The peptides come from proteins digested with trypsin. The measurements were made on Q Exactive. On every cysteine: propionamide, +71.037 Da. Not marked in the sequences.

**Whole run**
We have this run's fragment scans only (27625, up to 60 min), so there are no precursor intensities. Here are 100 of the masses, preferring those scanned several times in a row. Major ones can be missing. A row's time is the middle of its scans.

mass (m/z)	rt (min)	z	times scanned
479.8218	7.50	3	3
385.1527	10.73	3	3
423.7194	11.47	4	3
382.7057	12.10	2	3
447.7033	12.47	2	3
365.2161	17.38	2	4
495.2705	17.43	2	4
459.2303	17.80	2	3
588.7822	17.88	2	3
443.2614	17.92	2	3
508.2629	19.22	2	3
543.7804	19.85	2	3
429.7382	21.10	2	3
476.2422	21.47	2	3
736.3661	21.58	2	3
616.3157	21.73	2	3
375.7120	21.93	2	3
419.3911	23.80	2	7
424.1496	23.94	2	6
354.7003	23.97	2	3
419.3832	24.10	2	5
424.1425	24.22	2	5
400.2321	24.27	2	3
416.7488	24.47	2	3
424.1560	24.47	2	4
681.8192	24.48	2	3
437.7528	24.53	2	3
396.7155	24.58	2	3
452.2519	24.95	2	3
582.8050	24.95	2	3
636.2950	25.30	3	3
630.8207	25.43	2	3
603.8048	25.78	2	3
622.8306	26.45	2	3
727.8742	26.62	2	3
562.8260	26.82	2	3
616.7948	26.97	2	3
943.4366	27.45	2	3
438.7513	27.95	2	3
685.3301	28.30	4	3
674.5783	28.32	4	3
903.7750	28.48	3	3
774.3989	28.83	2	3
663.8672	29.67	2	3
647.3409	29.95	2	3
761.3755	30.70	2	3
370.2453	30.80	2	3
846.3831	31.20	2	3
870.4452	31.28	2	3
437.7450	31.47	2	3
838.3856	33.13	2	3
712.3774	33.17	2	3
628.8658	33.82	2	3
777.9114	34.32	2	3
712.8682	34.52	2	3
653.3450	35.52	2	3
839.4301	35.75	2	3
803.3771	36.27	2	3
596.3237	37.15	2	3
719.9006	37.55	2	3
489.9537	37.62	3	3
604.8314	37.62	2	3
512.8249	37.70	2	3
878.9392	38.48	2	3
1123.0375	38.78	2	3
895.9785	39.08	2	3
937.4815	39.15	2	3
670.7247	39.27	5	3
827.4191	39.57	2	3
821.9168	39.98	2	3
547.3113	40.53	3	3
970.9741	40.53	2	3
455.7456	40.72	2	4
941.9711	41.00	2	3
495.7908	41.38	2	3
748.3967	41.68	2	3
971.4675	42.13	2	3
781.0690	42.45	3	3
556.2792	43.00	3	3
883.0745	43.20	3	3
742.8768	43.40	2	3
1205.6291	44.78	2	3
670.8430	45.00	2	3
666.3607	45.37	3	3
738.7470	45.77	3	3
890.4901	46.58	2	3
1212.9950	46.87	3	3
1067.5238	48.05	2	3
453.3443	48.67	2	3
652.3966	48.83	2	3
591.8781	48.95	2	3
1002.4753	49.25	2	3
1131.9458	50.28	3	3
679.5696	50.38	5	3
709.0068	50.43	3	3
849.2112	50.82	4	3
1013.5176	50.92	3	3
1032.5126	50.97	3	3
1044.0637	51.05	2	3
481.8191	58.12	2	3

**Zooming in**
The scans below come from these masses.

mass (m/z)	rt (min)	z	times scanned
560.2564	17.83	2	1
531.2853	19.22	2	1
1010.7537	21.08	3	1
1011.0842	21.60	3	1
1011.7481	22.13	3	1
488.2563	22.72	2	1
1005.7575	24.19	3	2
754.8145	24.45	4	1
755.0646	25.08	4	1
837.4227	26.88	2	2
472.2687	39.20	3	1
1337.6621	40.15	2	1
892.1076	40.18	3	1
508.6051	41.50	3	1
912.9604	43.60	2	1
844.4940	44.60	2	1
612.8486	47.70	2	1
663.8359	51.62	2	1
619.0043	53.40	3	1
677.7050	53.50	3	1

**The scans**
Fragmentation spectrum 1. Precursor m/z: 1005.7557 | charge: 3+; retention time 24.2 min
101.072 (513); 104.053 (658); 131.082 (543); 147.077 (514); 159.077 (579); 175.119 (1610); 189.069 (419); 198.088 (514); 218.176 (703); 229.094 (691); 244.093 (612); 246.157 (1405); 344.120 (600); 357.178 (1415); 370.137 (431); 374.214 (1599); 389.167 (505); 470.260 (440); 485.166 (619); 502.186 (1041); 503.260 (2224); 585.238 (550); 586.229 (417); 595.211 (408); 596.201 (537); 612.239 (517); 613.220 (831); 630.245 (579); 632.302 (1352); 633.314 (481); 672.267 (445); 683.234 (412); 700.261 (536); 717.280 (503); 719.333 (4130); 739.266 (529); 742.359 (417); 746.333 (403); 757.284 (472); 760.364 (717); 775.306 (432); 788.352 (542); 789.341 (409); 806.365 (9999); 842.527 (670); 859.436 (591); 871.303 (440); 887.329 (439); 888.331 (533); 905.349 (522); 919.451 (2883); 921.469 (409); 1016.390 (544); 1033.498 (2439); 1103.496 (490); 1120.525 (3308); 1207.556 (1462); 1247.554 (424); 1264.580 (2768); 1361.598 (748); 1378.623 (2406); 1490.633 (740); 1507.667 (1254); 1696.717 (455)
Shortlist:
1. SANNDQSGMGAGAGTGMENGSSNLSSEEQAR as its M+1 isotope: confident
Matched peaks:
| m/z | ion |
|---|---|
| 175.119 | y1+ |
| 246.157 | y2+ |
| 374.214 | y3+ |
| 503.260 | y4+ |
| 632.302 | y5+ |
| 719.333 | y6+ |
| 806.365 | y7+ |
| 919.451 | y8+ |
| 1033.498 | y9+ |
| 1120.525 | y10+ |
| 1207.556 | y11+ |
| 1264.580 | y12+ |
| 1378.623 | y13+ |
| 1507.667 | y14+ |
| 159.077 | b2+ |
| 502.186 | b5+ |
| 630.245 | b6+ |
| 717.280 | b7+ |
| 905.349 | b9+ |
| 788.352 | y7-H2O+ |
| 789.341 | y7-NH3+ |
| 1103.496 | y10-NH3+ |
| 1247.554 | y12-NH3+ |
| 1361.598 | y13-NH3+ |
| 1490.633 | y14-NH3+ |
| 370.137 | b4-NH3+ |
| 485.166 | b5-NH3+ |
| 612.239 | b6-H2O+ |
| 613.220 | b6-NH3+ |
| 700.261 | b7-NH3+ |
| 887.329 | b9-H2O+ |
| 131.082 | a2+ |
| 189.069 | int(GM) |
| 229.094 | int(NN) |
| 244.093 | int(DQ) |
| 344.120 | int(NND) |
| 101.072 | Q immonium |
| 104.053 | M immonium |
| 888.331 | b9-H2O+ iso1 |

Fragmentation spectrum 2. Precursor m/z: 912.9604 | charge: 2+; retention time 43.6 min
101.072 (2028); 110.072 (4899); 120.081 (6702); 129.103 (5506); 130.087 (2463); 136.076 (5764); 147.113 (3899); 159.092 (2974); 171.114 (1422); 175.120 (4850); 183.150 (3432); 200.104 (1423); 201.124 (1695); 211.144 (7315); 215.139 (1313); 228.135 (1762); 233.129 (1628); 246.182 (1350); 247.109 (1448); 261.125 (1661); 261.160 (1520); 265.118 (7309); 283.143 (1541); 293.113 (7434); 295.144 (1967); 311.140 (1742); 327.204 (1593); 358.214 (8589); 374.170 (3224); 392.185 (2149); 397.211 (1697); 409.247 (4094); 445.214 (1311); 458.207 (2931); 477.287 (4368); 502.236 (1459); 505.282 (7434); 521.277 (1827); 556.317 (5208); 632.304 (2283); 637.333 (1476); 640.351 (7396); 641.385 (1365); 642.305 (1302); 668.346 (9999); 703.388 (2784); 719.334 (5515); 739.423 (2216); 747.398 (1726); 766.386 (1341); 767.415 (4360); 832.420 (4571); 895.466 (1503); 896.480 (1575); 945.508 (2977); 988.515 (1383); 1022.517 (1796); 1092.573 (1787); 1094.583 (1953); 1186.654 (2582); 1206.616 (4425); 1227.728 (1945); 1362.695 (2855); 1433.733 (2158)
Shortlist:
1. EYVAGVNFLLSNQQDK: confident
Matched peaks:
| m/z | ion |
|---|---|
| 147.113 | y1+ |
| 632.304 | y5+ |
| 719.334 | y6+ |
| 832.420 | y7+ |
| 945.508 | y8+ |
| 1092.573 | y9+ |
| 1206.616 | y10+ |
| 1362.695 | y12+ |
| 1433.733 | y13+ |
| 293.113 | b2+ |
| 392.185 | b3+ |
| 129.103 | y1-H2O+ |
| 130.087 | y1-NH3+ |
| 374.170 | b3-H2O+ |
| 445.214 | b4-H2O+ |
| 502.236 | b5-H2O+ |
| 265.118 | a2+ |
| 228.135 | int(VAG) |
| 327.204 | int(VAGV) |
| 101.072 | Q immonium |
| 120.081 | F immonium |
| 136.076 | Y immonium |

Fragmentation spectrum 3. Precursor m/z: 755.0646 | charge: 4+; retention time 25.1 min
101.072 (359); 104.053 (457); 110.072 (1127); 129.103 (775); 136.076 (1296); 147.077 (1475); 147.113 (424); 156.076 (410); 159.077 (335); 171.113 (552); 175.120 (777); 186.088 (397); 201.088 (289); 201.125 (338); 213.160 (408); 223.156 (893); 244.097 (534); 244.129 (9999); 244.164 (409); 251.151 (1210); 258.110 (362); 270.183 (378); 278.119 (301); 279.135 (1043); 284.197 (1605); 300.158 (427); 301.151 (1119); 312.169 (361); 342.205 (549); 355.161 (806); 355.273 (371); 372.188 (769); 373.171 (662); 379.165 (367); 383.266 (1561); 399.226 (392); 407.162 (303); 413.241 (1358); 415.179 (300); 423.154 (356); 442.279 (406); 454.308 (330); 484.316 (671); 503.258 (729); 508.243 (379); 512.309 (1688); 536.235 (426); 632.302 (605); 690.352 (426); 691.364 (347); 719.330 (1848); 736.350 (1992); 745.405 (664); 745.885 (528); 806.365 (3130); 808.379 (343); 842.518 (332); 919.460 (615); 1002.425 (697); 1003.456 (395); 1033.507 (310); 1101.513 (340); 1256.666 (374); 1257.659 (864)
Shortlist:
1. SANNDQSGMGAGAGTGMEN[+0.9840]GSSNLSSEEQAR as its M+2 isotope: possible
2. SANN[+0.9840]DQSGMGAGAGTGMENGSSNLSSEEQAR as its M+2 isotope: unlikely
3. SAN[+0.9840]NDQSGMGAGAGTGMENGSSNLSSEEQAR as its M+2 isotope: unlikely
Matched peaks for the leading candidate:
| m/z | ion |
|---|---|
| 175.120 | y1+ |
| 503.258 | y4+ |
| 632.302 | y5+ |
| 719.330 | y6+ |
| 806.365 | y7+ |
| 919.460 | y8+ |
| 1033.507 | y9+ |
| 159.077 | b2+ |
| 508.243 | y9-H2O++ |
| 101.072 | Q immonium |
| 104.053 | M immonium |

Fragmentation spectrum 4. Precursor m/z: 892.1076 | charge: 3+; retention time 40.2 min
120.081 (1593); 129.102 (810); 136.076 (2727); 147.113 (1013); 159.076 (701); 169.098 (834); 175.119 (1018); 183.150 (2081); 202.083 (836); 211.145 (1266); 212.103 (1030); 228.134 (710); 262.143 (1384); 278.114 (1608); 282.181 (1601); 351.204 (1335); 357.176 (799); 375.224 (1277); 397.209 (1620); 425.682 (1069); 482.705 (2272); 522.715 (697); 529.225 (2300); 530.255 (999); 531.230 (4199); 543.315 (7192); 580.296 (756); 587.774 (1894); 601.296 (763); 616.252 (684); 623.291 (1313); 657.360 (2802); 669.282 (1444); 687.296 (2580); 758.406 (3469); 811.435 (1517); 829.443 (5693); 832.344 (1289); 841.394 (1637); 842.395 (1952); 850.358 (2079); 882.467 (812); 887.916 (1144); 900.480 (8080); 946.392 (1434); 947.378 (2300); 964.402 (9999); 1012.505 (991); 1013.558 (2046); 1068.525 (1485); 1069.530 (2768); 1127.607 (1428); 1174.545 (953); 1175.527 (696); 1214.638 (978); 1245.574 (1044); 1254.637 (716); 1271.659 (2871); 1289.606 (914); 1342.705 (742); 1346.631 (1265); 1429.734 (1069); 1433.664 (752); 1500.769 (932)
Shortlist:
1. PSATGDSAYNPLASAGSNLAATNPALDK: confident
Matched peaks:
| m/z | ion |
|---|---|
| 147.113 | y1+ |
| 262.143 | y2+ |
| 375.224 | y3+ |
| 543.315 | y5+ |
| 657.360 | y6+ |
| 758.406 | y7+ |
| 829.443 | y8+ |
| 900.480 | y9+ |
| 1013.558 | y10+ |
| 1127.607 | y11+ |
| 1214.638 | y12+ |
| 1271.659 | y13+ |
| 1342.705 | y14+ |
| 1429.734 | y15+ |
| 1500.769 | y16+ |
| 357.176 | b4+ |
| 529.225 | b6+ |
| 616.252 | b7+ |
| 687.296 | b8+ |
| 850.358 | b9+ |
| 964.402 | b10+ |
| 1174.545 | b12+ |
| 1245.574 | b13+ |
| 129.102 | y1-H2O+ |
| 811.435 | y8-H2O+ |
| 882.467 | y9-H2O+ |
| 1254.637 | y13-NH3+ |
| 669.282 | b8-H2O+ |
| 832.344 | b9-H2O+ |
| 946.392 | b10-H2O+ |
| 947.378 | b10-NH3+ |
| 228.134 | a3+ |
| 159.076 | int(SA) |
| 169.098 | int(PA) |
| 183.150 | int(PL-CO) |
| 202.083 | int(SN) |
| 211.145 | int(PL) |
| 212.103 | int(NP) |
| 278.114 | int(YN) |
| 282.181 | int(PLA) |
| 397.209 | int(PALD) |
| 136.076 | Y immonium |

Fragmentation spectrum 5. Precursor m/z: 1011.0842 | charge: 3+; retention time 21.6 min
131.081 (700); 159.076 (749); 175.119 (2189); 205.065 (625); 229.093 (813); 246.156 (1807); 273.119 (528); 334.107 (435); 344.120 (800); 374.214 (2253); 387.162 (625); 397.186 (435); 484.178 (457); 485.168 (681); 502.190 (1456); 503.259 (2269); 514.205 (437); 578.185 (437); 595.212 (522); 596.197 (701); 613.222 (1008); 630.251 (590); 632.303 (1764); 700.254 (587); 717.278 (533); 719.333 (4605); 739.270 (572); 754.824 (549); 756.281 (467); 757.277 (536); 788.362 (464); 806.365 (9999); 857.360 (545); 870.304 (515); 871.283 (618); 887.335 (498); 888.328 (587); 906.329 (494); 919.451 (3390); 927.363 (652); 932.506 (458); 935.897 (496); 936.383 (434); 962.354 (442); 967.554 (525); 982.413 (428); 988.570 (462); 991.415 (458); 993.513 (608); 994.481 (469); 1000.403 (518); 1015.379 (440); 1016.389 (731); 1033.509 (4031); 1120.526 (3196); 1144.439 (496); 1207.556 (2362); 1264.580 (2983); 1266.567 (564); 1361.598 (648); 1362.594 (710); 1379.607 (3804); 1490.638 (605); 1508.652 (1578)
Shortlist:
1. SANNDQSGMGAGAGTGM[+15.9949]EN[+0.9840]GSSNLSSEEQAR: probable
Matched peaks:
| m/z | ion |
|---|---|
| 175.119 | y1+ |
| 246.156 | y2+ |
| 374.214 | y3+ |
| 503.259 | y4+ |
| 632.303 | y5+ |
| 719.333 | y6+ |
| 806.365 | y7+ |
| 919.451 | y8+ |
| 1120.526 | y10+ |
| 1207.556 | y11+ |
| 1264.580 | y12+ |
| 1379.607 | y13+ |
| 1508.652 | y14+ |
| 754.824 | y14++ |
| 935.897 | y18++ |
| 159.076 | b2+ |
| 273.119 | b3+ |
| 387.162 | b4+ |
| 502.190 | b5+ |
| 630.251 | b6+ |
| 717.278 | b7+ |
| 962.354 | b10+ |
| 788.362 | y7-H2O+ |
| 1361.598 | y13-H2O+ |
| 1362.594 | y13-NH3+ |
| 1490.638 | y14-H2O+ |
| 991.415 | y20-NH3++ |
| 484.178 | b5-H2O+ |
| 485.168 | b5-NH3+ |
| 613.222 | b6-NH3+ |
| 700.254 | b7-NH3+ |
| 756.281 | b8-H2O+ |
| 757.277 | b8-NH3+ |
| 887.335 | b9-H2O+ |
| 888.328 | b9-NH3+ |
| 1015.379 | b11-H2O+ |
| 1016.389 | b11-NH3+ |
| 1144.439 | b13-NH3+ |
| 131.081 | a2+ |
| 205.065 | int(GM[+15.9949]) |
| 229.093 | int(NN) |
| 334.107 | int(GM[+15.9949]E) |
| 344.120 | int(NND) |

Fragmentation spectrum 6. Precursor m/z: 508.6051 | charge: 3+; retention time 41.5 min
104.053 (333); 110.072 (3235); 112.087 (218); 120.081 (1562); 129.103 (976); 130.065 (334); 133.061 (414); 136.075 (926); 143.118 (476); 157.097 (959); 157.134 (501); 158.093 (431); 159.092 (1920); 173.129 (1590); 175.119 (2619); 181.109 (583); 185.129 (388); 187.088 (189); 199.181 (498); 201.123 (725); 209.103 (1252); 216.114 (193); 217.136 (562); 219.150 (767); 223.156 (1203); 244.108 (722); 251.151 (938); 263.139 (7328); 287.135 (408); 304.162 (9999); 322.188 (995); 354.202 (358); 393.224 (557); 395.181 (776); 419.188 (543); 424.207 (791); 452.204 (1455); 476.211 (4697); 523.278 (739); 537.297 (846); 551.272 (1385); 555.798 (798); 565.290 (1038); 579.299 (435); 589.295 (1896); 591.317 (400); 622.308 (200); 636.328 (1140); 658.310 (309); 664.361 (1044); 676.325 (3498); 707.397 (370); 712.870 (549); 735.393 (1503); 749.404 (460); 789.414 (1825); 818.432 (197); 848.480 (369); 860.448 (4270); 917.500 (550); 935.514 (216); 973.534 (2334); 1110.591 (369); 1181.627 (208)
Shortlist:
1. VGWAHIALSLGDER: confident
Matched peaks:
| m/z | ion |
|---|---|
| 175.119 | y1+ |
| 304.162 | y2+ |
| 419.188 | y3+ |
| 476.211 | y4+ |
| 589.295 | y5+ |
| 676.325 | y6+ |
| 789.414 | y7+ |
| 860.448 | y8+ |
| 973.534 | y9+ |
| 1110.591 | y10+ |
| 555.798 | y10++ |
| 1181.627 | y11+ |
| 591.317 | y11++ |
| 712.870 | y13++ |
| 157.097 | b2+ |
| 551.272 | b5+ |
| 664.361 | b6+ |
| 735.393 | b7+ |
| 848.480 | b8+ |
| 935.514 | b9+ |
| 158.093 | y1-NH3+ |
| 287.135 | y2-NH3+ |
| 658.310 | y6-H2O+ |
| 917.500 | b9-H2O+ |
| 129.103 | a2+ |
| 523.278 | a5+ |
| 707.397 | a7+ |
| 157.134 | int(IA-CO) |
| 173.129 | int(LS-CO) |
| 181.109 | int(AH-CO) |
| 185.129 | int(IA) |
| 201.123 | int(LS) |
| 209.103 | int(AH) |
| 216.114 | int(GW-CO) |
| 223.156 | int(HI-CO) |
| 244.108 | int(GW) |
| 251.151 | int(HI) |
| 322.188 | int(AHI) |
| 393.224 | int(AHIA) |
| 395.181 | int(WAH) |
| 452.204 | int(GWAH) |
| 110.072 | H immonium |
| 112.087 | R-NH3 immonium |
| 159.092 | W immonium |

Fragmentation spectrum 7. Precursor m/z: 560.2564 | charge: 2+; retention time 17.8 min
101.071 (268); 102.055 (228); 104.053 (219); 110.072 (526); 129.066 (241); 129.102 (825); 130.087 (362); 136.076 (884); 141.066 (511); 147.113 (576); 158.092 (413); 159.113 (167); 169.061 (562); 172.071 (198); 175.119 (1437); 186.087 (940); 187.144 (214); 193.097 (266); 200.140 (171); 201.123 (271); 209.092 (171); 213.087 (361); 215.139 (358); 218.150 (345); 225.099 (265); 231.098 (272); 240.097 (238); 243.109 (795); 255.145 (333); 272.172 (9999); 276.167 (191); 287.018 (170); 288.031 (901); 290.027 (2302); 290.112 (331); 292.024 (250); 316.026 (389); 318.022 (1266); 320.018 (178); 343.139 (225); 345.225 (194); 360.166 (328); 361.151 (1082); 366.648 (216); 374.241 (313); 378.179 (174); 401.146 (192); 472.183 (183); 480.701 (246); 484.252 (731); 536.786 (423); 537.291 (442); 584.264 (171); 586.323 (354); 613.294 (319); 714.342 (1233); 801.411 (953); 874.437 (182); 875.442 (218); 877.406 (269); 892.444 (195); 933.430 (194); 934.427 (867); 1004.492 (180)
Shortlist:
1. ANGYTEPDPR: confident
Matched peaks:
| m/z | ion |
|---|---|
| 175.119 | y1+ |
| 272.172 | y2+ |
| 484.252 | y4+ |
| 613.294 | y5+ |
| 714.342 | y6+ |
| 877.406 | y7+ |
| 934.427 | y8+ |
| 186.087 | b2+ |
| 243.109 | b3+ |
| 255.145 | y2-NH3+ |
| 169.061 | b2-NH3+ |
| 225.099 | b3-H2O+ |
| 158.092 | a2+ |
| 172.071 | int(NG) |
| 213.087 | int(PD) |
| 231.098 | int(TE) |
| 102.055 | E immonium |
| 136.076 | Y immonium |

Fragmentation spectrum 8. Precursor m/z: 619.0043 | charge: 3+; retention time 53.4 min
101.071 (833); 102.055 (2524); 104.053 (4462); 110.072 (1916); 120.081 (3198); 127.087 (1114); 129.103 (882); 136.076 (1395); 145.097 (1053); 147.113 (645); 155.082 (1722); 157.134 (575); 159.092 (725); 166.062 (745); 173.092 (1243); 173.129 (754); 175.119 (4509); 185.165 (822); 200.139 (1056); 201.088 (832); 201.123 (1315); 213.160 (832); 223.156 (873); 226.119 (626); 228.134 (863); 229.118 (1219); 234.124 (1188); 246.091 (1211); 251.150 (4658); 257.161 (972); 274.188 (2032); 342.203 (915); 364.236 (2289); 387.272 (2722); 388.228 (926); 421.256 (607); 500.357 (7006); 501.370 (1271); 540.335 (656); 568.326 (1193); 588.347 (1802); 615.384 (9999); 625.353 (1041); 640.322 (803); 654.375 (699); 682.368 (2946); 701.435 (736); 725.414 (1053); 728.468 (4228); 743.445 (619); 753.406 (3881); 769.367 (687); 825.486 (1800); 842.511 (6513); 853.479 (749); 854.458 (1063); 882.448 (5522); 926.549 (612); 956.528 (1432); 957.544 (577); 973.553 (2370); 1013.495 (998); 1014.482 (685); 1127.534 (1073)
Shortlist:
1. LHIGFGGAEMNLDLLVR: confident
Matched peaks:
| m/z | ion |
|---|---|
| 175.119 | y1+ |
| 274.188 | y2+ |
| 387.272 | y3+ |
| 500.357 | y4+ |
| 615.384 | y5+ |
| 728.468 | y6+ |
| 842.511 | y7+ |
| 973.553 | y8+ |
| 251.150 | b2+ |
| 364.236 | b3+ |
| 421.256 | b4+ |
| 568.326 | b5+ |
| 625.353 | b6+ |
| 682.368 | b7+ |
| 753.406 | b8+ |
| 882.448 | b9+ |
| 1013.495 | b10+ |
| 1127.534 | b11+ |
| 257.161 | y2-NH3+ |
| 825.486 | y7-NH3+ |
| 956.528 | y8-NH3+ |
| 223.156 | a2+ |
| 654.375 | a7+ |
| 725.414 | a8+ |
| 854.458 | a9+ |
| 173.092 | int(AE-CO) |
| 185.165 | int(LV-CO) |
| 200.139 | int(NL-CO) |
| 201.088 | int(AE) |
| 201.123 | int(LD-CO) |
| 213.160 | int(LV) |
| 228.134 | int(NL) |
| 229.118 | int(LD) |
| 246.091 | int(MN) |
| 342.203 | int(LDL) |
| 102.055 | E immonium |
| 104.053 | M immonium |
| 110.072 | H immonium |
| 120.081 | F immonium |

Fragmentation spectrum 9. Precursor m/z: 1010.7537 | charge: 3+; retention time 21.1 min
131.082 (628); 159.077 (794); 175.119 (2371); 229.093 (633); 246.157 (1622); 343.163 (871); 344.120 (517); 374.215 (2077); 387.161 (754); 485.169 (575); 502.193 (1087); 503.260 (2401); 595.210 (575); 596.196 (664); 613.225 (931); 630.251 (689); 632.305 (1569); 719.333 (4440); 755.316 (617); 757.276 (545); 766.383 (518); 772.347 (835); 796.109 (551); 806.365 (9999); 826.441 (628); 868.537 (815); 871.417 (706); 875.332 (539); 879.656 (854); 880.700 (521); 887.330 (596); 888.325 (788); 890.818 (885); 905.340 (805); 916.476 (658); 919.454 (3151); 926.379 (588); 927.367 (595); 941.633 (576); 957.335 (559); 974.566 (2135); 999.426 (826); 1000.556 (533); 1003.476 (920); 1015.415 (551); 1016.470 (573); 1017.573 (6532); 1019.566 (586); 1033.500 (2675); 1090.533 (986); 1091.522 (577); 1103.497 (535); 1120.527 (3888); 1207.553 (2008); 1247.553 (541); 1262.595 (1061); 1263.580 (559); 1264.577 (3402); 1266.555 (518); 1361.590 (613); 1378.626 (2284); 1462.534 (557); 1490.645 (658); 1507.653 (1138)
Relative to scan 5, the neutral mass is about 0.99 Da lighter. Shared peaks include scan 5's y4+, y5+, y6+, y7+, y8+, y10+, y11+ and y12+. Shifted by that mass: that scan's y13+ to 1378.626, y14+ to 1507.653.
Shortlist:
1. SANNDQSGMGAGAGTGM[+15.9949]ENGSSNLSSEEQAR: confident
Matched peaks:
| m/z | ion |
|---|---|
| 175.119 | y1+ |
| 246.157 | y2+ |
| 374.215 | y3+ |
| 503.260 | y4+ |
| 632.305 | y5+ |
| 719.333 | y6+ |
| 806.365 | y7+ |
| 919.454 | y8+ |
| 1033.500 | y9+ |
| 1120.527 | y10+ |
| 1207.553 | y11+ |
| 1264.577 | y12+ |
| 1378.626 | y13+ |
| 1507.653 | y14+ |
| 999.426 | y20++ |
| 159.077 | b2+ |
| 387.161 | b4+ |
| 502.193 | b5+ |
| 630.251 | b6+ |
| 905.340 | b9+ |
| 1016.470 | y9-NH3+ |
| 1103.497 | y10-NH3+ |
| 1247.553 | y12-NH3+ |
| 1361.590 | y13-NH3+ |
| 1490.645 | y14-NH3+ |
| 926.379 | y18-H2O++ |
| 485.169 | b5-NH3+ |
| 613.225 | b6-NH3+ |
| 757.276 | b8-NH3+ |
| 887.330 | b9-H2O+ |
| 888.325 | b9-NH3+ |
| 131.082 | a2+ |
| 229.093 | int(NN) |
| 344.120 | int(NND) |

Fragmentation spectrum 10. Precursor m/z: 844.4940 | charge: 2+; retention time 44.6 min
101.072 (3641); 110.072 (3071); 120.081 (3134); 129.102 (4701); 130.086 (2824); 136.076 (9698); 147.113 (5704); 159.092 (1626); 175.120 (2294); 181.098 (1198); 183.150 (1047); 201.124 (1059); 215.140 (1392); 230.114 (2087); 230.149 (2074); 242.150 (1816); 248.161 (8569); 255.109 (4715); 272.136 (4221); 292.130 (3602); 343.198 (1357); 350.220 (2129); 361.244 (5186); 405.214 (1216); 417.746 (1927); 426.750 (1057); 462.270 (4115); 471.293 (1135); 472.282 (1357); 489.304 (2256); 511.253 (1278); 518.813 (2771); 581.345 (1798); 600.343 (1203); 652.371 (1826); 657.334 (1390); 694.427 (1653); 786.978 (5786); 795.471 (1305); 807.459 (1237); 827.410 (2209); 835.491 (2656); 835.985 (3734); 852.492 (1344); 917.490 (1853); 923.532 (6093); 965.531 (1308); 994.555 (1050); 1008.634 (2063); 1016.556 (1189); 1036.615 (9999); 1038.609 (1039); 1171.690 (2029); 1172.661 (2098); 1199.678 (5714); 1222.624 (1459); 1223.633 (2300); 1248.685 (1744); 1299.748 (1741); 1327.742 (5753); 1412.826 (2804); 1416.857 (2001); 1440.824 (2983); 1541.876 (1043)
Shortlist:
1. DRPIVLTGALYQLTK: confident
Matched peaks:
| m/z | ion |
|---|---|
| 147.113 | y1+ |
| 248.161 | y2+ |
| 361.244 | y3+ |
| 489.304 | y4+ |
| 652.371 | y5+ |
| 994.555 | y9+ |
| 1416.857 | y13+ |
| 786.978 | y14++ |
| 272.136 | b2+ |
| 581.345 | b5+ |
| 694.427 | b6+ |
| 795.471 | b7+ |
| 852.492 | b8+ |
| 426.750 | b8++ |
| 923.532 | b9+ |
| 462.270 | b9++ |
| 1036.615 | b10+ |
| 518.813 | b10++ |
| 1199.678 | b11+ |
| 600.343 | b11++ |
| 1327.742 | b12+ |
| 1440.824 | b13+ |
| 1541.876 | b14+ |
| 129.102 | y1-H2O+ |
| 130.086 | y1-NH3+ |
| 230.149 | y2-H2O+ |
| 471.293 | y4-H2O+ |
| 472.282 | y4-NH3+ |
| 255.109 | b2-NH3+ |
| 417.746 | b8-H2O++ |
| 1171.690 | a11+ |
| 1299.748 | a12+ |
| 1412.826 | a13+ |
| 835.491 | p-H2O++ |
| 835.985 | p-NH3++ |
| 215.140 | int(LT) |
| 230.114 | int(TGA) |
| 242.150 | int(QL) |
| 292.130 | int(YQ) |
| 343.198 | int(QLT) |
| 405.214 | int(LYQ) |
| 101.072 | Q immonium |
| 136.076 | Y immonium |

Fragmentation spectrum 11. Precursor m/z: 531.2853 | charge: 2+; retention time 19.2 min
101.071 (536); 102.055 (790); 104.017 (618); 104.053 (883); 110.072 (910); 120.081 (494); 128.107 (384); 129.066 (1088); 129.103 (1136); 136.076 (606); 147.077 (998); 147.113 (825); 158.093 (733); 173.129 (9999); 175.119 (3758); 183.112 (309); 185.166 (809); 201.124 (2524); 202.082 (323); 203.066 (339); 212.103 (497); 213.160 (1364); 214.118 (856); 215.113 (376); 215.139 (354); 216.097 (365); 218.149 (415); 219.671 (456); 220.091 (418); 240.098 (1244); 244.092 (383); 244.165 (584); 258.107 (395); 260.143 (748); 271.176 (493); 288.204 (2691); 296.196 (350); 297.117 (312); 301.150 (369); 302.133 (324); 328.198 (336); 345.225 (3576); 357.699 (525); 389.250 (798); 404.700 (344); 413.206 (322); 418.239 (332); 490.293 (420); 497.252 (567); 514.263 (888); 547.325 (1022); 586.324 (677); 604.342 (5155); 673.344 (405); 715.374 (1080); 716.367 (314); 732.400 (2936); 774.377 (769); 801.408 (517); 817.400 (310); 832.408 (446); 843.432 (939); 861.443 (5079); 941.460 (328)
Shortlist:
1. SIEQGGTTLR: confident
Matched peaks:
| m/z | ion |
|---|---|
| 175.119 | y1+ |
| 288.204 | y2+ |
| 389.250 | y3+ |
| 547.325 | y5+ |
| 604.342 | y6+ |
| 732.400 | y7+ |
| 861.443 | y8+ |
| 201.124 | b2+ |
| 158.093 | y1-NH3+ |
| 271.176 | y2-NH3+ |
| 715.374 | y7-NH3+ |
| 357.699 | y7-H2O++ |
| 843.432 | y8-H2O+ |
| 183.112 | b2-H2O+ |
| 173.129 | a2+ |
| 215.139 | int(TL) |
| 216.097 | int(GGT) |
| 240.098 | int(EQ-H2O) |
| 258.107 | int(EQ) |
| 101.071 | Q immonium |
| 102.055 | E immonium |

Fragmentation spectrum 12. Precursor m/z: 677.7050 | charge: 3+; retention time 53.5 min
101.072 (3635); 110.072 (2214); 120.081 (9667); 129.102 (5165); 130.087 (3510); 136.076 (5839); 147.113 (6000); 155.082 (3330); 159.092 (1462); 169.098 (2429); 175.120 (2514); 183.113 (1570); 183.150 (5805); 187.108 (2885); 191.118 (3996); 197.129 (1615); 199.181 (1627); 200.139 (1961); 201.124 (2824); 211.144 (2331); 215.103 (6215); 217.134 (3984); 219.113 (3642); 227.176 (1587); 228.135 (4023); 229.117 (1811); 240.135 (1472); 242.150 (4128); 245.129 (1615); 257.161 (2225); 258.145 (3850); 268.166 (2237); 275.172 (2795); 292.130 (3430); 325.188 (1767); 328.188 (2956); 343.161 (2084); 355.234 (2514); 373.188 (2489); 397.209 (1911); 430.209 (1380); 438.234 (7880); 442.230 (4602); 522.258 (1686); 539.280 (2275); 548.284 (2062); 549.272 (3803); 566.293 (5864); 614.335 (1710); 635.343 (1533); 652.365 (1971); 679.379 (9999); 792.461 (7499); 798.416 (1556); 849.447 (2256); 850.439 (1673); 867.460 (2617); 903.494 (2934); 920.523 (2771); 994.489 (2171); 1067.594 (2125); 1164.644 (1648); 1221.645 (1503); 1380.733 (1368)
Shortlist:
1. VDLNPIGTGPFQLLQYQK: confident
Matched peaks:
| m/z | ion |
|---|---|
| 147.113 | y1+ |
| 275.172 | y2+ |
| 438.234 | y3+ |
| 566.293 | y4+ |
| 679.379 | y5+ |
| 792.461 | y6+ |
| 920.523 | y7+ |
| 1067.594 | y8+ |
| 1164.644 | y9+ |
| 215.103 | b2+ |
| 328.188 | b3+ |
| 442.230 | b4+ |
| 539.280 | b5+ |
| 652.365 | b6+ |
| 867.460 | b9+ |
| 129.102 | y1-H2O+ |
| 130.087 | y1-NH3+ |
| 257.161 | y2-H2O+ |
| 258.145 | y2-NH3+ |
| 548.284 | y4-H2O+ |
| 549.272 | y4-NH3+ |
| 903.494 | y7-NH3+ |
| 522.258 | b5-NH3+ |
| 635.343 | b6-NH3+ |
| 849.447 | b9-H2O+ |
| 850.439 | b9-NH3+ |
| 187.108 | a2+ |
| 155.082 | int(GP) |
| 183.150 | int(PI-CO) |
| 199.181 | int(LL-CO) |
| 200.139 | int(LN-CO) |
| 201.124 | int(DL-CO) |
| 211.144 | int(PI) |
| 217.134 | int(PF-CO) |
| 227.176 | int(LL) |
| 228.135 | int(LN) |
| 229.117 | int(DL) |
| 242.150 | int(QL) |
| 245.129 | int(PF) |
| 268.166 | int(PIG) |
| 292.130 | int(QY) |
| 325.188 | int(LNP) |
| 343.161 | int(DLN) |
| 355.234 | int(QLL) |
| 373.188 | int(PFQ) |
| 430.209 | int(GPFQ) |
| 101.072 | Q immonium |
| 120.081 | F immonium |
| 136.076 | Y immonium |

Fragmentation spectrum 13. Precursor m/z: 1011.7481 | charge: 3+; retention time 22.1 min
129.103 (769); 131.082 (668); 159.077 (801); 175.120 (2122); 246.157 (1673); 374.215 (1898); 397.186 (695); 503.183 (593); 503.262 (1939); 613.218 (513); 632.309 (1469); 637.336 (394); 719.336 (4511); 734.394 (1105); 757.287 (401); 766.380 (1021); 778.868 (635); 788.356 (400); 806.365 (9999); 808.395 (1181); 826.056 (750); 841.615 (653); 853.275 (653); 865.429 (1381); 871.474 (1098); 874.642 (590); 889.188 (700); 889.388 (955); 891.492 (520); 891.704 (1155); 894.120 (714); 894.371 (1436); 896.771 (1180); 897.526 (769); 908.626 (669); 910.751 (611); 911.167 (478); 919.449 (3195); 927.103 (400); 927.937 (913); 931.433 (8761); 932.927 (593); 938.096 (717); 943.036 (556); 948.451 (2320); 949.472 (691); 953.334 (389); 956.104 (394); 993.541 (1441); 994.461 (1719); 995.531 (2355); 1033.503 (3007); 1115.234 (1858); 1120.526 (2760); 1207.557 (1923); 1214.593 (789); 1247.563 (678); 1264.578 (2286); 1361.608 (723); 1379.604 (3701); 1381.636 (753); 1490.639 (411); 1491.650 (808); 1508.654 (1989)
Shortlist:
1. SANNDQSGM[+15.9949]GAGAGTGMEN[+0.9840]GSSNLSSEEQAR as its M+2 isotope: probable
Matched peaks:
| m/z | ion |
|---|---|
| 175.120 | y1+ |
| 246.157 | y2+ |
| 374.215 | y3+ |
| 503.262 | y4+ |
| 632.309 | y5+ |
| 719.336 | y6+ |
| 806.365 | y7+ |
| 919.449 | y8+ |
| 1033.503 | y9+ |
| 1120.526 | y10+ |
| 1207.557 | y11+ |
| 1264.578 | y12+ |
| 1379.604 | y13+ |
| 1508.654 | y14+ |
| 159.077 | b2+ |
| 788.356 | y7-H2O+ |
| 1247.563 | y12-NH3+ |
| 1361.608 | y13-H2O+ |
| 1490.639 | y14-H2O+ |
| 613.218 | b6-NH3+ |
| 757.287 | b8-NH3+ |
| 131.082 | a2+ |
| 1491.650 | y14-H2O+ iso1 |

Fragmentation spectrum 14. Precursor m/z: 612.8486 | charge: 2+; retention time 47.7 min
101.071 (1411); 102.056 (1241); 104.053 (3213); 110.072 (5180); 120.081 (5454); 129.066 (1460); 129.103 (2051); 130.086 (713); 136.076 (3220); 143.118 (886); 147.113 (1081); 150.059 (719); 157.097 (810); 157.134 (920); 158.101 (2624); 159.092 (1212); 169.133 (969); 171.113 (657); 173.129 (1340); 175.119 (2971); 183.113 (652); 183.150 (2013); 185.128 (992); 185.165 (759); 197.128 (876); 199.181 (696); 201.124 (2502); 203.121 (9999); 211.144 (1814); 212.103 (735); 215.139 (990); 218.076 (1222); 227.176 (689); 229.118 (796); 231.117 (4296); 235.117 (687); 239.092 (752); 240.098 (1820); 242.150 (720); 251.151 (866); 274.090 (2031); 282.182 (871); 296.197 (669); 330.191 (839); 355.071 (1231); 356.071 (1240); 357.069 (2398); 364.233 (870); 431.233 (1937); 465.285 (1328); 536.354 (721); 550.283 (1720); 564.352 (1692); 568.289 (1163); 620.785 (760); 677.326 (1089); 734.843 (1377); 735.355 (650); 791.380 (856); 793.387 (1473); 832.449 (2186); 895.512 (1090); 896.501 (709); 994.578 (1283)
Shortlist: unassigned

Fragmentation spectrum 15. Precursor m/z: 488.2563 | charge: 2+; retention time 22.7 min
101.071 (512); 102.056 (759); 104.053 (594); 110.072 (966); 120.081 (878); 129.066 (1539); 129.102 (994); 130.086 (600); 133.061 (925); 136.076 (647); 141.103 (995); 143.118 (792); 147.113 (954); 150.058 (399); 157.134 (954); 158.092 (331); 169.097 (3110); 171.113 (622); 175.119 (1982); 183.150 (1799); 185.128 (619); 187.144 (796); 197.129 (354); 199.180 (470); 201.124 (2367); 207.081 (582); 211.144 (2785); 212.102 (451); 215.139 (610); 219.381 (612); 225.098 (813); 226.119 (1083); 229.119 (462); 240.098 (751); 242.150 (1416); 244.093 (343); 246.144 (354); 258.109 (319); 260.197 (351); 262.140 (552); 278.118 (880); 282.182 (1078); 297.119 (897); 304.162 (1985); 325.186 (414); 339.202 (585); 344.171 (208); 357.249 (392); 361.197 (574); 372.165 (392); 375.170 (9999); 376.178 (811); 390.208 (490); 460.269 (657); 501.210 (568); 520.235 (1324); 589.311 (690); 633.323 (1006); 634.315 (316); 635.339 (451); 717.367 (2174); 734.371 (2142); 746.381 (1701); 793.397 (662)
Shortlist:
1. AGITITDER: probable
Matched peaks:
| m/z | ion |
|---|---|
| 175.119 | y1+ |
| 304.162 | y2+ |
| 520.235 | y4+ |
| 633.323 | y5+ |
| 734.371 | y6+ |
| 129.066 | b2+ |
| 242.150 | b3+ |
| 158.092 | y1-NH3+ |
| 325.186 | b4-H2O+ |
| 101.071 | a2+ |
| 102.056 | E immonium |

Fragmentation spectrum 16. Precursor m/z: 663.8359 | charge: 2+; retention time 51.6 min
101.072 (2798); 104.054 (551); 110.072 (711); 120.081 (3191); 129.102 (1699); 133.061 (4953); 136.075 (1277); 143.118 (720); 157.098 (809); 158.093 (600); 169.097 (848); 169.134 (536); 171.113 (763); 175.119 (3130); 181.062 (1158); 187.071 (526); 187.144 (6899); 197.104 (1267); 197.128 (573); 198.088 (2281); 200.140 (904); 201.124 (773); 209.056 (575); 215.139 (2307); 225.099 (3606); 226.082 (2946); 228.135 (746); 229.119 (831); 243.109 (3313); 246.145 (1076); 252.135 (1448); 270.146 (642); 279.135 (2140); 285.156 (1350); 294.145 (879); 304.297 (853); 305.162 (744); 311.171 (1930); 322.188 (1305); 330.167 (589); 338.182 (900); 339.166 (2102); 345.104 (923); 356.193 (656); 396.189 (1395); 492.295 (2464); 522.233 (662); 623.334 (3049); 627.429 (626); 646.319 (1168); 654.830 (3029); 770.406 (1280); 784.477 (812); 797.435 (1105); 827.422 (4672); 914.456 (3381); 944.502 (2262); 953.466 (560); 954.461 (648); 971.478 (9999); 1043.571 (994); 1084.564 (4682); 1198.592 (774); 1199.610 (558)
Shortlist:
1. QNLGSGFMGLFR: confident
Matched peaks:
| m/z | ion |
|---|---|
| 175.119 | y1+ |
| 322.188 | y2+ |
| 492.295 | y4+ |
| 623.334 | y5+ |
| 770.406 | y6+ |
| 827.422 | y7+ |
| 914.456 | y8+ |
| 971.478 | y9+ |
| 1084.564 | y10+ |
| 243.109 | b2+ |
| 356.193 | b3+ |
| 158.093 | y1-NH3+ |
| 305.162 | y2-NH3+ |
| 953.466 | y9-H2O+ |
| 954.461 | y9-NH3+ |
| 225.099 | b2-H2O+ |
| 226.082 | b2-NH3+ |
| 338.182 | b3-H2O+ |
| 339.166 | b3-NH3+ |
| 396.189 | b4-NH3+ |
| 101.072 | a1+ |
| 654.830 | p-H2O++ |
| 143.118 | int(LG-CO) |
| 171.113 | int(LG) |
| 200.140 | int(NL-CO) |
| 228.135 | int(NL) |
| 104.054 | M immonium |
| 120.081 | F immonium |
Further peaks fit a co-eluting peptide: GVQVFFTQVFR (2+, m/z 664.36): b2+ 157.098, b3+ 285.156, y6+ 797.435, y7+ 944.502, y8+ 1043.571

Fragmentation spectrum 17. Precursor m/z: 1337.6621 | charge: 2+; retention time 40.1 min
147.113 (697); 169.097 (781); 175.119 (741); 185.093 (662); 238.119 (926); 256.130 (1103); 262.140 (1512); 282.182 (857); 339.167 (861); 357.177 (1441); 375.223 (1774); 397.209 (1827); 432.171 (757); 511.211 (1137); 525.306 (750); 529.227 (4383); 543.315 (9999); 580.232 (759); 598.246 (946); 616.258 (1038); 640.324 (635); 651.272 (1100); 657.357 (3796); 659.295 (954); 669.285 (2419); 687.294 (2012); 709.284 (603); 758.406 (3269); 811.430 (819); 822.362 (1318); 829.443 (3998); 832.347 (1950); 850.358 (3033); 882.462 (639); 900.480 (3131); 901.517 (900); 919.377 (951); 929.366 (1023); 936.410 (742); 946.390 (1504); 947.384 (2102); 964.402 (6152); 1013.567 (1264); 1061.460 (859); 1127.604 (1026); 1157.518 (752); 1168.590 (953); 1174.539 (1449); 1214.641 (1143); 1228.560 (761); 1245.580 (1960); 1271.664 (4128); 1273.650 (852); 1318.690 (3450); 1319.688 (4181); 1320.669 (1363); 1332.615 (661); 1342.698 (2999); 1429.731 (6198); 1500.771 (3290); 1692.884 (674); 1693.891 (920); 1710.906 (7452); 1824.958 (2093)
Same neutral mass as scan 4, in a different charge state and at about the same time. Recurring here: that scan's y9+, y10+, y11+, y12+, y13+, y14+, y15+ and y16+.
Shortlist:
1. PSATGDSAYNPLASAGSNLAATNPALDK: confident
Matched peaks:
| m/z | ion |
|---|---|
| 147.113 | y1+ |
| 262.140 | y2+ |
| 375.223 | y3+ |
| 543.315 | y5+ |
| 657.357 | y6+ |
| 758.406 | y7+ |
| 829.443 | y8+ |
| 900.480 | y9+ |
| 1013.567 | y10+ |
| 1127.604 | y11+ |
| 1214.641 | y12+ |
| 1271.664 | y13+ |
| 1342.698 | y14+ |
| 1429.731 | y15+ |
| 1500.771 | y16+ |
| 1710.906 | y18+ |
| 1824.958 | y19+ |
| 185.093 | b2+ |
| 256.130 | b3+ |
| 357.177 | b4+ |
| 529.227 | b6+ |
| 616.258 | b7+ |
| 687.294 | b8+ |
| 850.358 | b9+ |
| 964.402 | b10+ |
| 1061.460 | b11+ |
| 1174.539 | b12+ |
| 1245.580 | b13+ |
| 1332.615 | b14+ |
| 525.306 | y5-H2O+ |
| 640.324 | y6-NH3+ |
| 811.430 | y8-H2O+ |
| 882.462 | y9-H2O+ |
| 1692.884 | y18-H2O+ |
| 1693.891 | y18-NH3+ |
| 238.119 | b3-H2O+ |
| 339.167 | b4-H2O+ |
| 511.211 | b6-H2O+ |
| 598.246 | b7-H2O+ |
| 669.285 | b8-H2O+ |
| 832.347 | b9-H2O+ |
| 946.390 | b10-H2O+ |
| 947.384 | b10-NH3+ |
| 1157.518 | b12-NH3+ |
| 1228.560 | b13-NH3+ |
| 822.362 | a9+ |
| 936.410 | a10+ |
| 169.097 | int(PA) |
| 282.182 | int(PLA) |
| 397.209 | int(PALD) |

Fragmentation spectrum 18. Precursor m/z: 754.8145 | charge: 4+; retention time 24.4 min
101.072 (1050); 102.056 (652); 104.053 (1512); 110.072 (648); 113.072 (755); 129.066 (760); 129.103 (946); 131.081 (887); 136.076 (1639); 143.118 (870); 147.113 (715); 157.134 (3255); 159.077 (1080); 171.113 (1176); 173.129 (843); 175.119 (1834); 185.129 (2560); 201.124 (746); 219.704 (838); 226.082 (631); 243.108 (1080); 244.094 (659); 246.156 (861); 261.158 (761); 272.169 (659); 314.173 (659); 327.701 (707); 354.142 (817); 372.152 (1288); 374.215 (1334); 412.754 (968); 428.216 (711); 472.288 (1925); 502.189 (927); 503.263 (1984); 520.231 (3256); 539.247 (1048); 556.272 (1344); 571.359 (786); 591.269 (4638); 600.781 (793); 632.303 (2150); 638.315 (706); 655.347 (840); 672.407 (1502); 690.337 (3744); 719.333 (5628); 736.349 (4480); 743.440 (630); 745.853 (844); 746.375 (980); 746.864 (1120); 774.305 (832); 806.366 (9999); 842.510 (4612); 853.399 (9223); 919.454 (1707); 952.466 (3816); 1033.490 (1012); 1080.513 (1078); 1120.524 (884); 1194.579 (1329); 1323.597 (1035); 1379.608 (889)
Shortlist:
1. SANNDQSGMGAGAGTGMEN[+0.9840]GSSNLSSEEQAR as its M+1 isotope: probable
Matched peaks:
| m/z | ion |
|---|---|
| 175.119 | y1+ |
| 246.156 | y2+ |
| 374.215 | y3+ |
| 503.263 | y4+ |
| 632.303 | y5+ |
| 719.333 | y6+ |
| 806.366 | y7+ |
| 919.454 | y8+ |
| 1033.490 | y9+ |
| 1120.524 | y10+ |
| 1379.608 | y13+ |
| 159.077 | b2+ |
| 502.189 | b5+ |
| 774.305 | b8+ |
| 131.081 | a2+ |
| 101.072 | Q immonium |
| 102.056 | E immonium |
| 104.053 | M immonium |

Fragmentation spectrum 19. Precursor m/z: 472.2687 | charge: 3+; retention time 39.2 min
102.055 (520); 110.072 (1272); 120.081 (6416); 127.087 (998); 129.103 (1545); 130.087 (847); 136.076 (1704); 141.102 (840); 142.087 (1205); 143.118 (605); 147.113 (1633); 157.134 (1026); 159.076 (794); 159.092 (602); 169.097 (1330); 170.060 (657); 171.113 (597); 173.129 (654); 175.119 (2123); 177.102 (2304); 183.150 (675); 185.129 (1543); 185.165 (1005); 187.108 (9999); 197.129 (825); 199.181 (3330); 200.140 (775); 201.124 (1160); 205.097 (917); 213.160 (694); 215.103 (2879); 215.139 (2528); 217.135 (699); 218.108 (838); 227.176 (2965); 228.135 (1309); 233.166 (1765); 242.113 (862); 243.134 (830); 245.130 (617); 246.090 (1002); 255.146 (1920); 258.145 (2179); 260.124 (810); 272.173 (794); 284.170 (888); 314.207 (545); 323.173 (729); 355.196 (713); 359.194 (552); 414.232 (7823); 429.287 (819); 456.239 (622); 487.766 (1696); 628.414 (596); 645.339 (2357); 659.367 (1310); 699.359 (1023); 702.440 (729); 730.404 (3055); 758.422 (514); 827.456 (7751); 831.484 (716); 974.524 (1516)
Shortlist:
1. DVILFPAMRPQK: confident
Matched peaks:
| m/z | ion |
|---|---|
| 147.113 | y1+ |
| 659.367 | y5+ |
| 730.404 | y6+ |
| 827.456 | y7+ |
| 414.232 | y7++ |
| 974.524 | y8+ |
| 487.766 | y8++ |
| 215.103 | b2+ |
| 129.103 | y1-H2O+ |
| 130.087 | y1-NH3+ |
| 258.145 | y2-NH3+ |
| 355.196 | y3-NH3+ |
| 187.108 | a2+ |
| 141.102 | int(PA-CO) |
| 169.097 | int(PA) |
| 185.165 | int(VI-CO) |
| 199.181 | int(IL-CO) |
| 213.160 | int(VI) |
| 217.135 | int(FP-CO) |
| 227.176 | int(IL) |
| 245.130 | int(FP) |
| 456.239 | int(PAMR) |
| 120.081 | F immonium |

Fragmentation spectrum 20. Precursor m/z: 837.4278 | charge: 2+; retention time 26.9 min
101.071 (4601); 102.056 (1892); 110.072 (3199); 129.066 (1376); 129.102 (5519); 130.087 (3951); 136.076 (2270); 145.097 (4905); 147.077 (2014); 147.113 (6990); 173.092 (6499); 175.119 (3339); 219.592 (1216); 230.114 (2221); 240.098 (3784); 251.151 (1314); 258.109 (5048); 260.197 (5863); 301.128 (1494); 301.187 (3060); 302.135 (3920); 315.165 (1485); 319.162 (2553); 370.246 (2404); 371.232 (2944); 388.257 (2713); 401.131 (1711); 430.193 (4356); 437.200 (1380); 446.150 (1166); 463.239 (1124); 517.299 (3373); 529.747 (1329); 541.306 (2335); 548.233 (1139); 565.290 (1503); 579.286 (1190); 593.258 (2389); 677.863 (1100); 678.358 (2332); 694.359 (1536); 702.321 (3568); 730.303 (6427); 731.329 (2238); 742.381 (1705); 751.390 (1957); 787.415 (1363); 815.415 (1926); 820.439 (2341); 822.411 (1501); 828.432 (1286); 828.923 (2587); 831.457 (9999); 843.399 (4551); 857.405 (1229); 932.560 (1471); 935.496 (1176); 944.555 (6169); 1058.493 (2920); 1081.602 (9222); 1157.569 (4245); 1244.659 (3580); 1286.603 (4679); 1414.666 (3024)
Shortlist:
1. TAEQYHITNVEQLK: confident
Matched peaks:
| m/z | ion |
|---|---|
| 147.113 | y1+ |
| 260.197 | y2+ |
| 388.257 | y3+ |
| 517.299 | y4+ |
| 831.457 | y7+ |
| 1081.602 | y9+ |
| 541.306 | y9++ |
| 1244.659 | y10+ |
| 751.390 | y12++ |
| 173.092 | b2+ |
| 302.135 | b3+ |
| 430.193 | b4+ |
| 593.258 | b5+ |
| 843.399 | b7+ |
| 1058.493 | b9+ |
| 529.747 | b9++ |
| 1157.569 | b10+ |
| 579.286 | b10++ |
| 1286.603 | b11+ |
| 1414.666 | b12+ |
| 129.102 | y1-H2O+ |
| 130.087 | y1-NH3+ |
| 370.246 | y3-H2O+ |
| 371.232 | y3-NH3+ |
| 677.863 | y11-H2O++ |
| 678.358 | y11-NH3++ |
| 742.381 | y12-H2O++ |
| 145.097 | a2+ |
| 828.432 | p-H2O++ |
| 828.923 | p-NH3++ |
| 230.114 | int(EQ-CO) |
| 240.098 | int(EQ-H2O) |
| 251.151 | int(HI) |
| 258.109 | int(EQ) |
| 301.128 | int(YH) |
| 315.165 | int(TNV) |
| 101.071 | Q immonium |
| 102.056 | E immonium |
| 110.072 | H immonium |
| 136.076 | Y immonium |

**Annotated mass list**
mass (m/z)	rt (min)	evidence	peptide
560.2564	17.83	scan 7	ANGYTEPDPR
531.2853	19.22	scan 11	SIEQGGTTLR
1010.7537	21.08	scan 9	SANNDQSGMGAGAGTGM[+15.9949]ENGSSNLSSEEQAR
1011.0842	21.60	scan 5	SANNDQSGMGAGAGTGM[+15.9949]EN[+0.9840]GSSNLSSEEQAR
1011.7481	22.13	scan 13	SANNDQSGM[+15.9949]GAGAGTGMEN[+0.9840]GSSNLSSEEQAR as its M+2 isotope
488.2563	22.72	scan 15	AGITITDER
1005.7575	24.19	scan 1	SANNDQSGMGAGAGTGMENGSSNLSSEEQAR as its M+1 isotope
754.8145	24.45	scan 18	SANNDQSGMGAGAGTGMEN[+0.9840]GSSNLSSEEQAR as its M+1 isotope
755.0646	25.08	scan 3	SANNDQSGMGAGAGTGMEN[+0.9840]GSSNLSSEEQAR as its M+2 isotope (uncertain)
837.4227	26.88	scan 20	TAEQYHITNVEQLK
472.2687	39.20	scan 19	DVILFPAMRPQK
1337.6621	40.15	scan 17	PSATGDSAYNPLASAGSNLAATNPALDK
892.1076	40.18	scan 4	PSATGDSAYNPLASAGSNLAATNPALDK
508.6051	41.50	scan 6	VGWAHIALSLGDER
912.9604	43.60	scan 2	EYVAGVNFLLSNQQDK
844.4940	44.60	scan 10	DRPIVLTGALYQLTK
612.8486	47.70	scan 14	unlabelled
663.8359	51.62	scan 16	QNLGSGFMGLFR
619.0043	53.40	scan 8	LHIGFGGAEMNLDLLVR
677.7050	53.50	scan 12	VDLNPIGTGPFQLLQYQK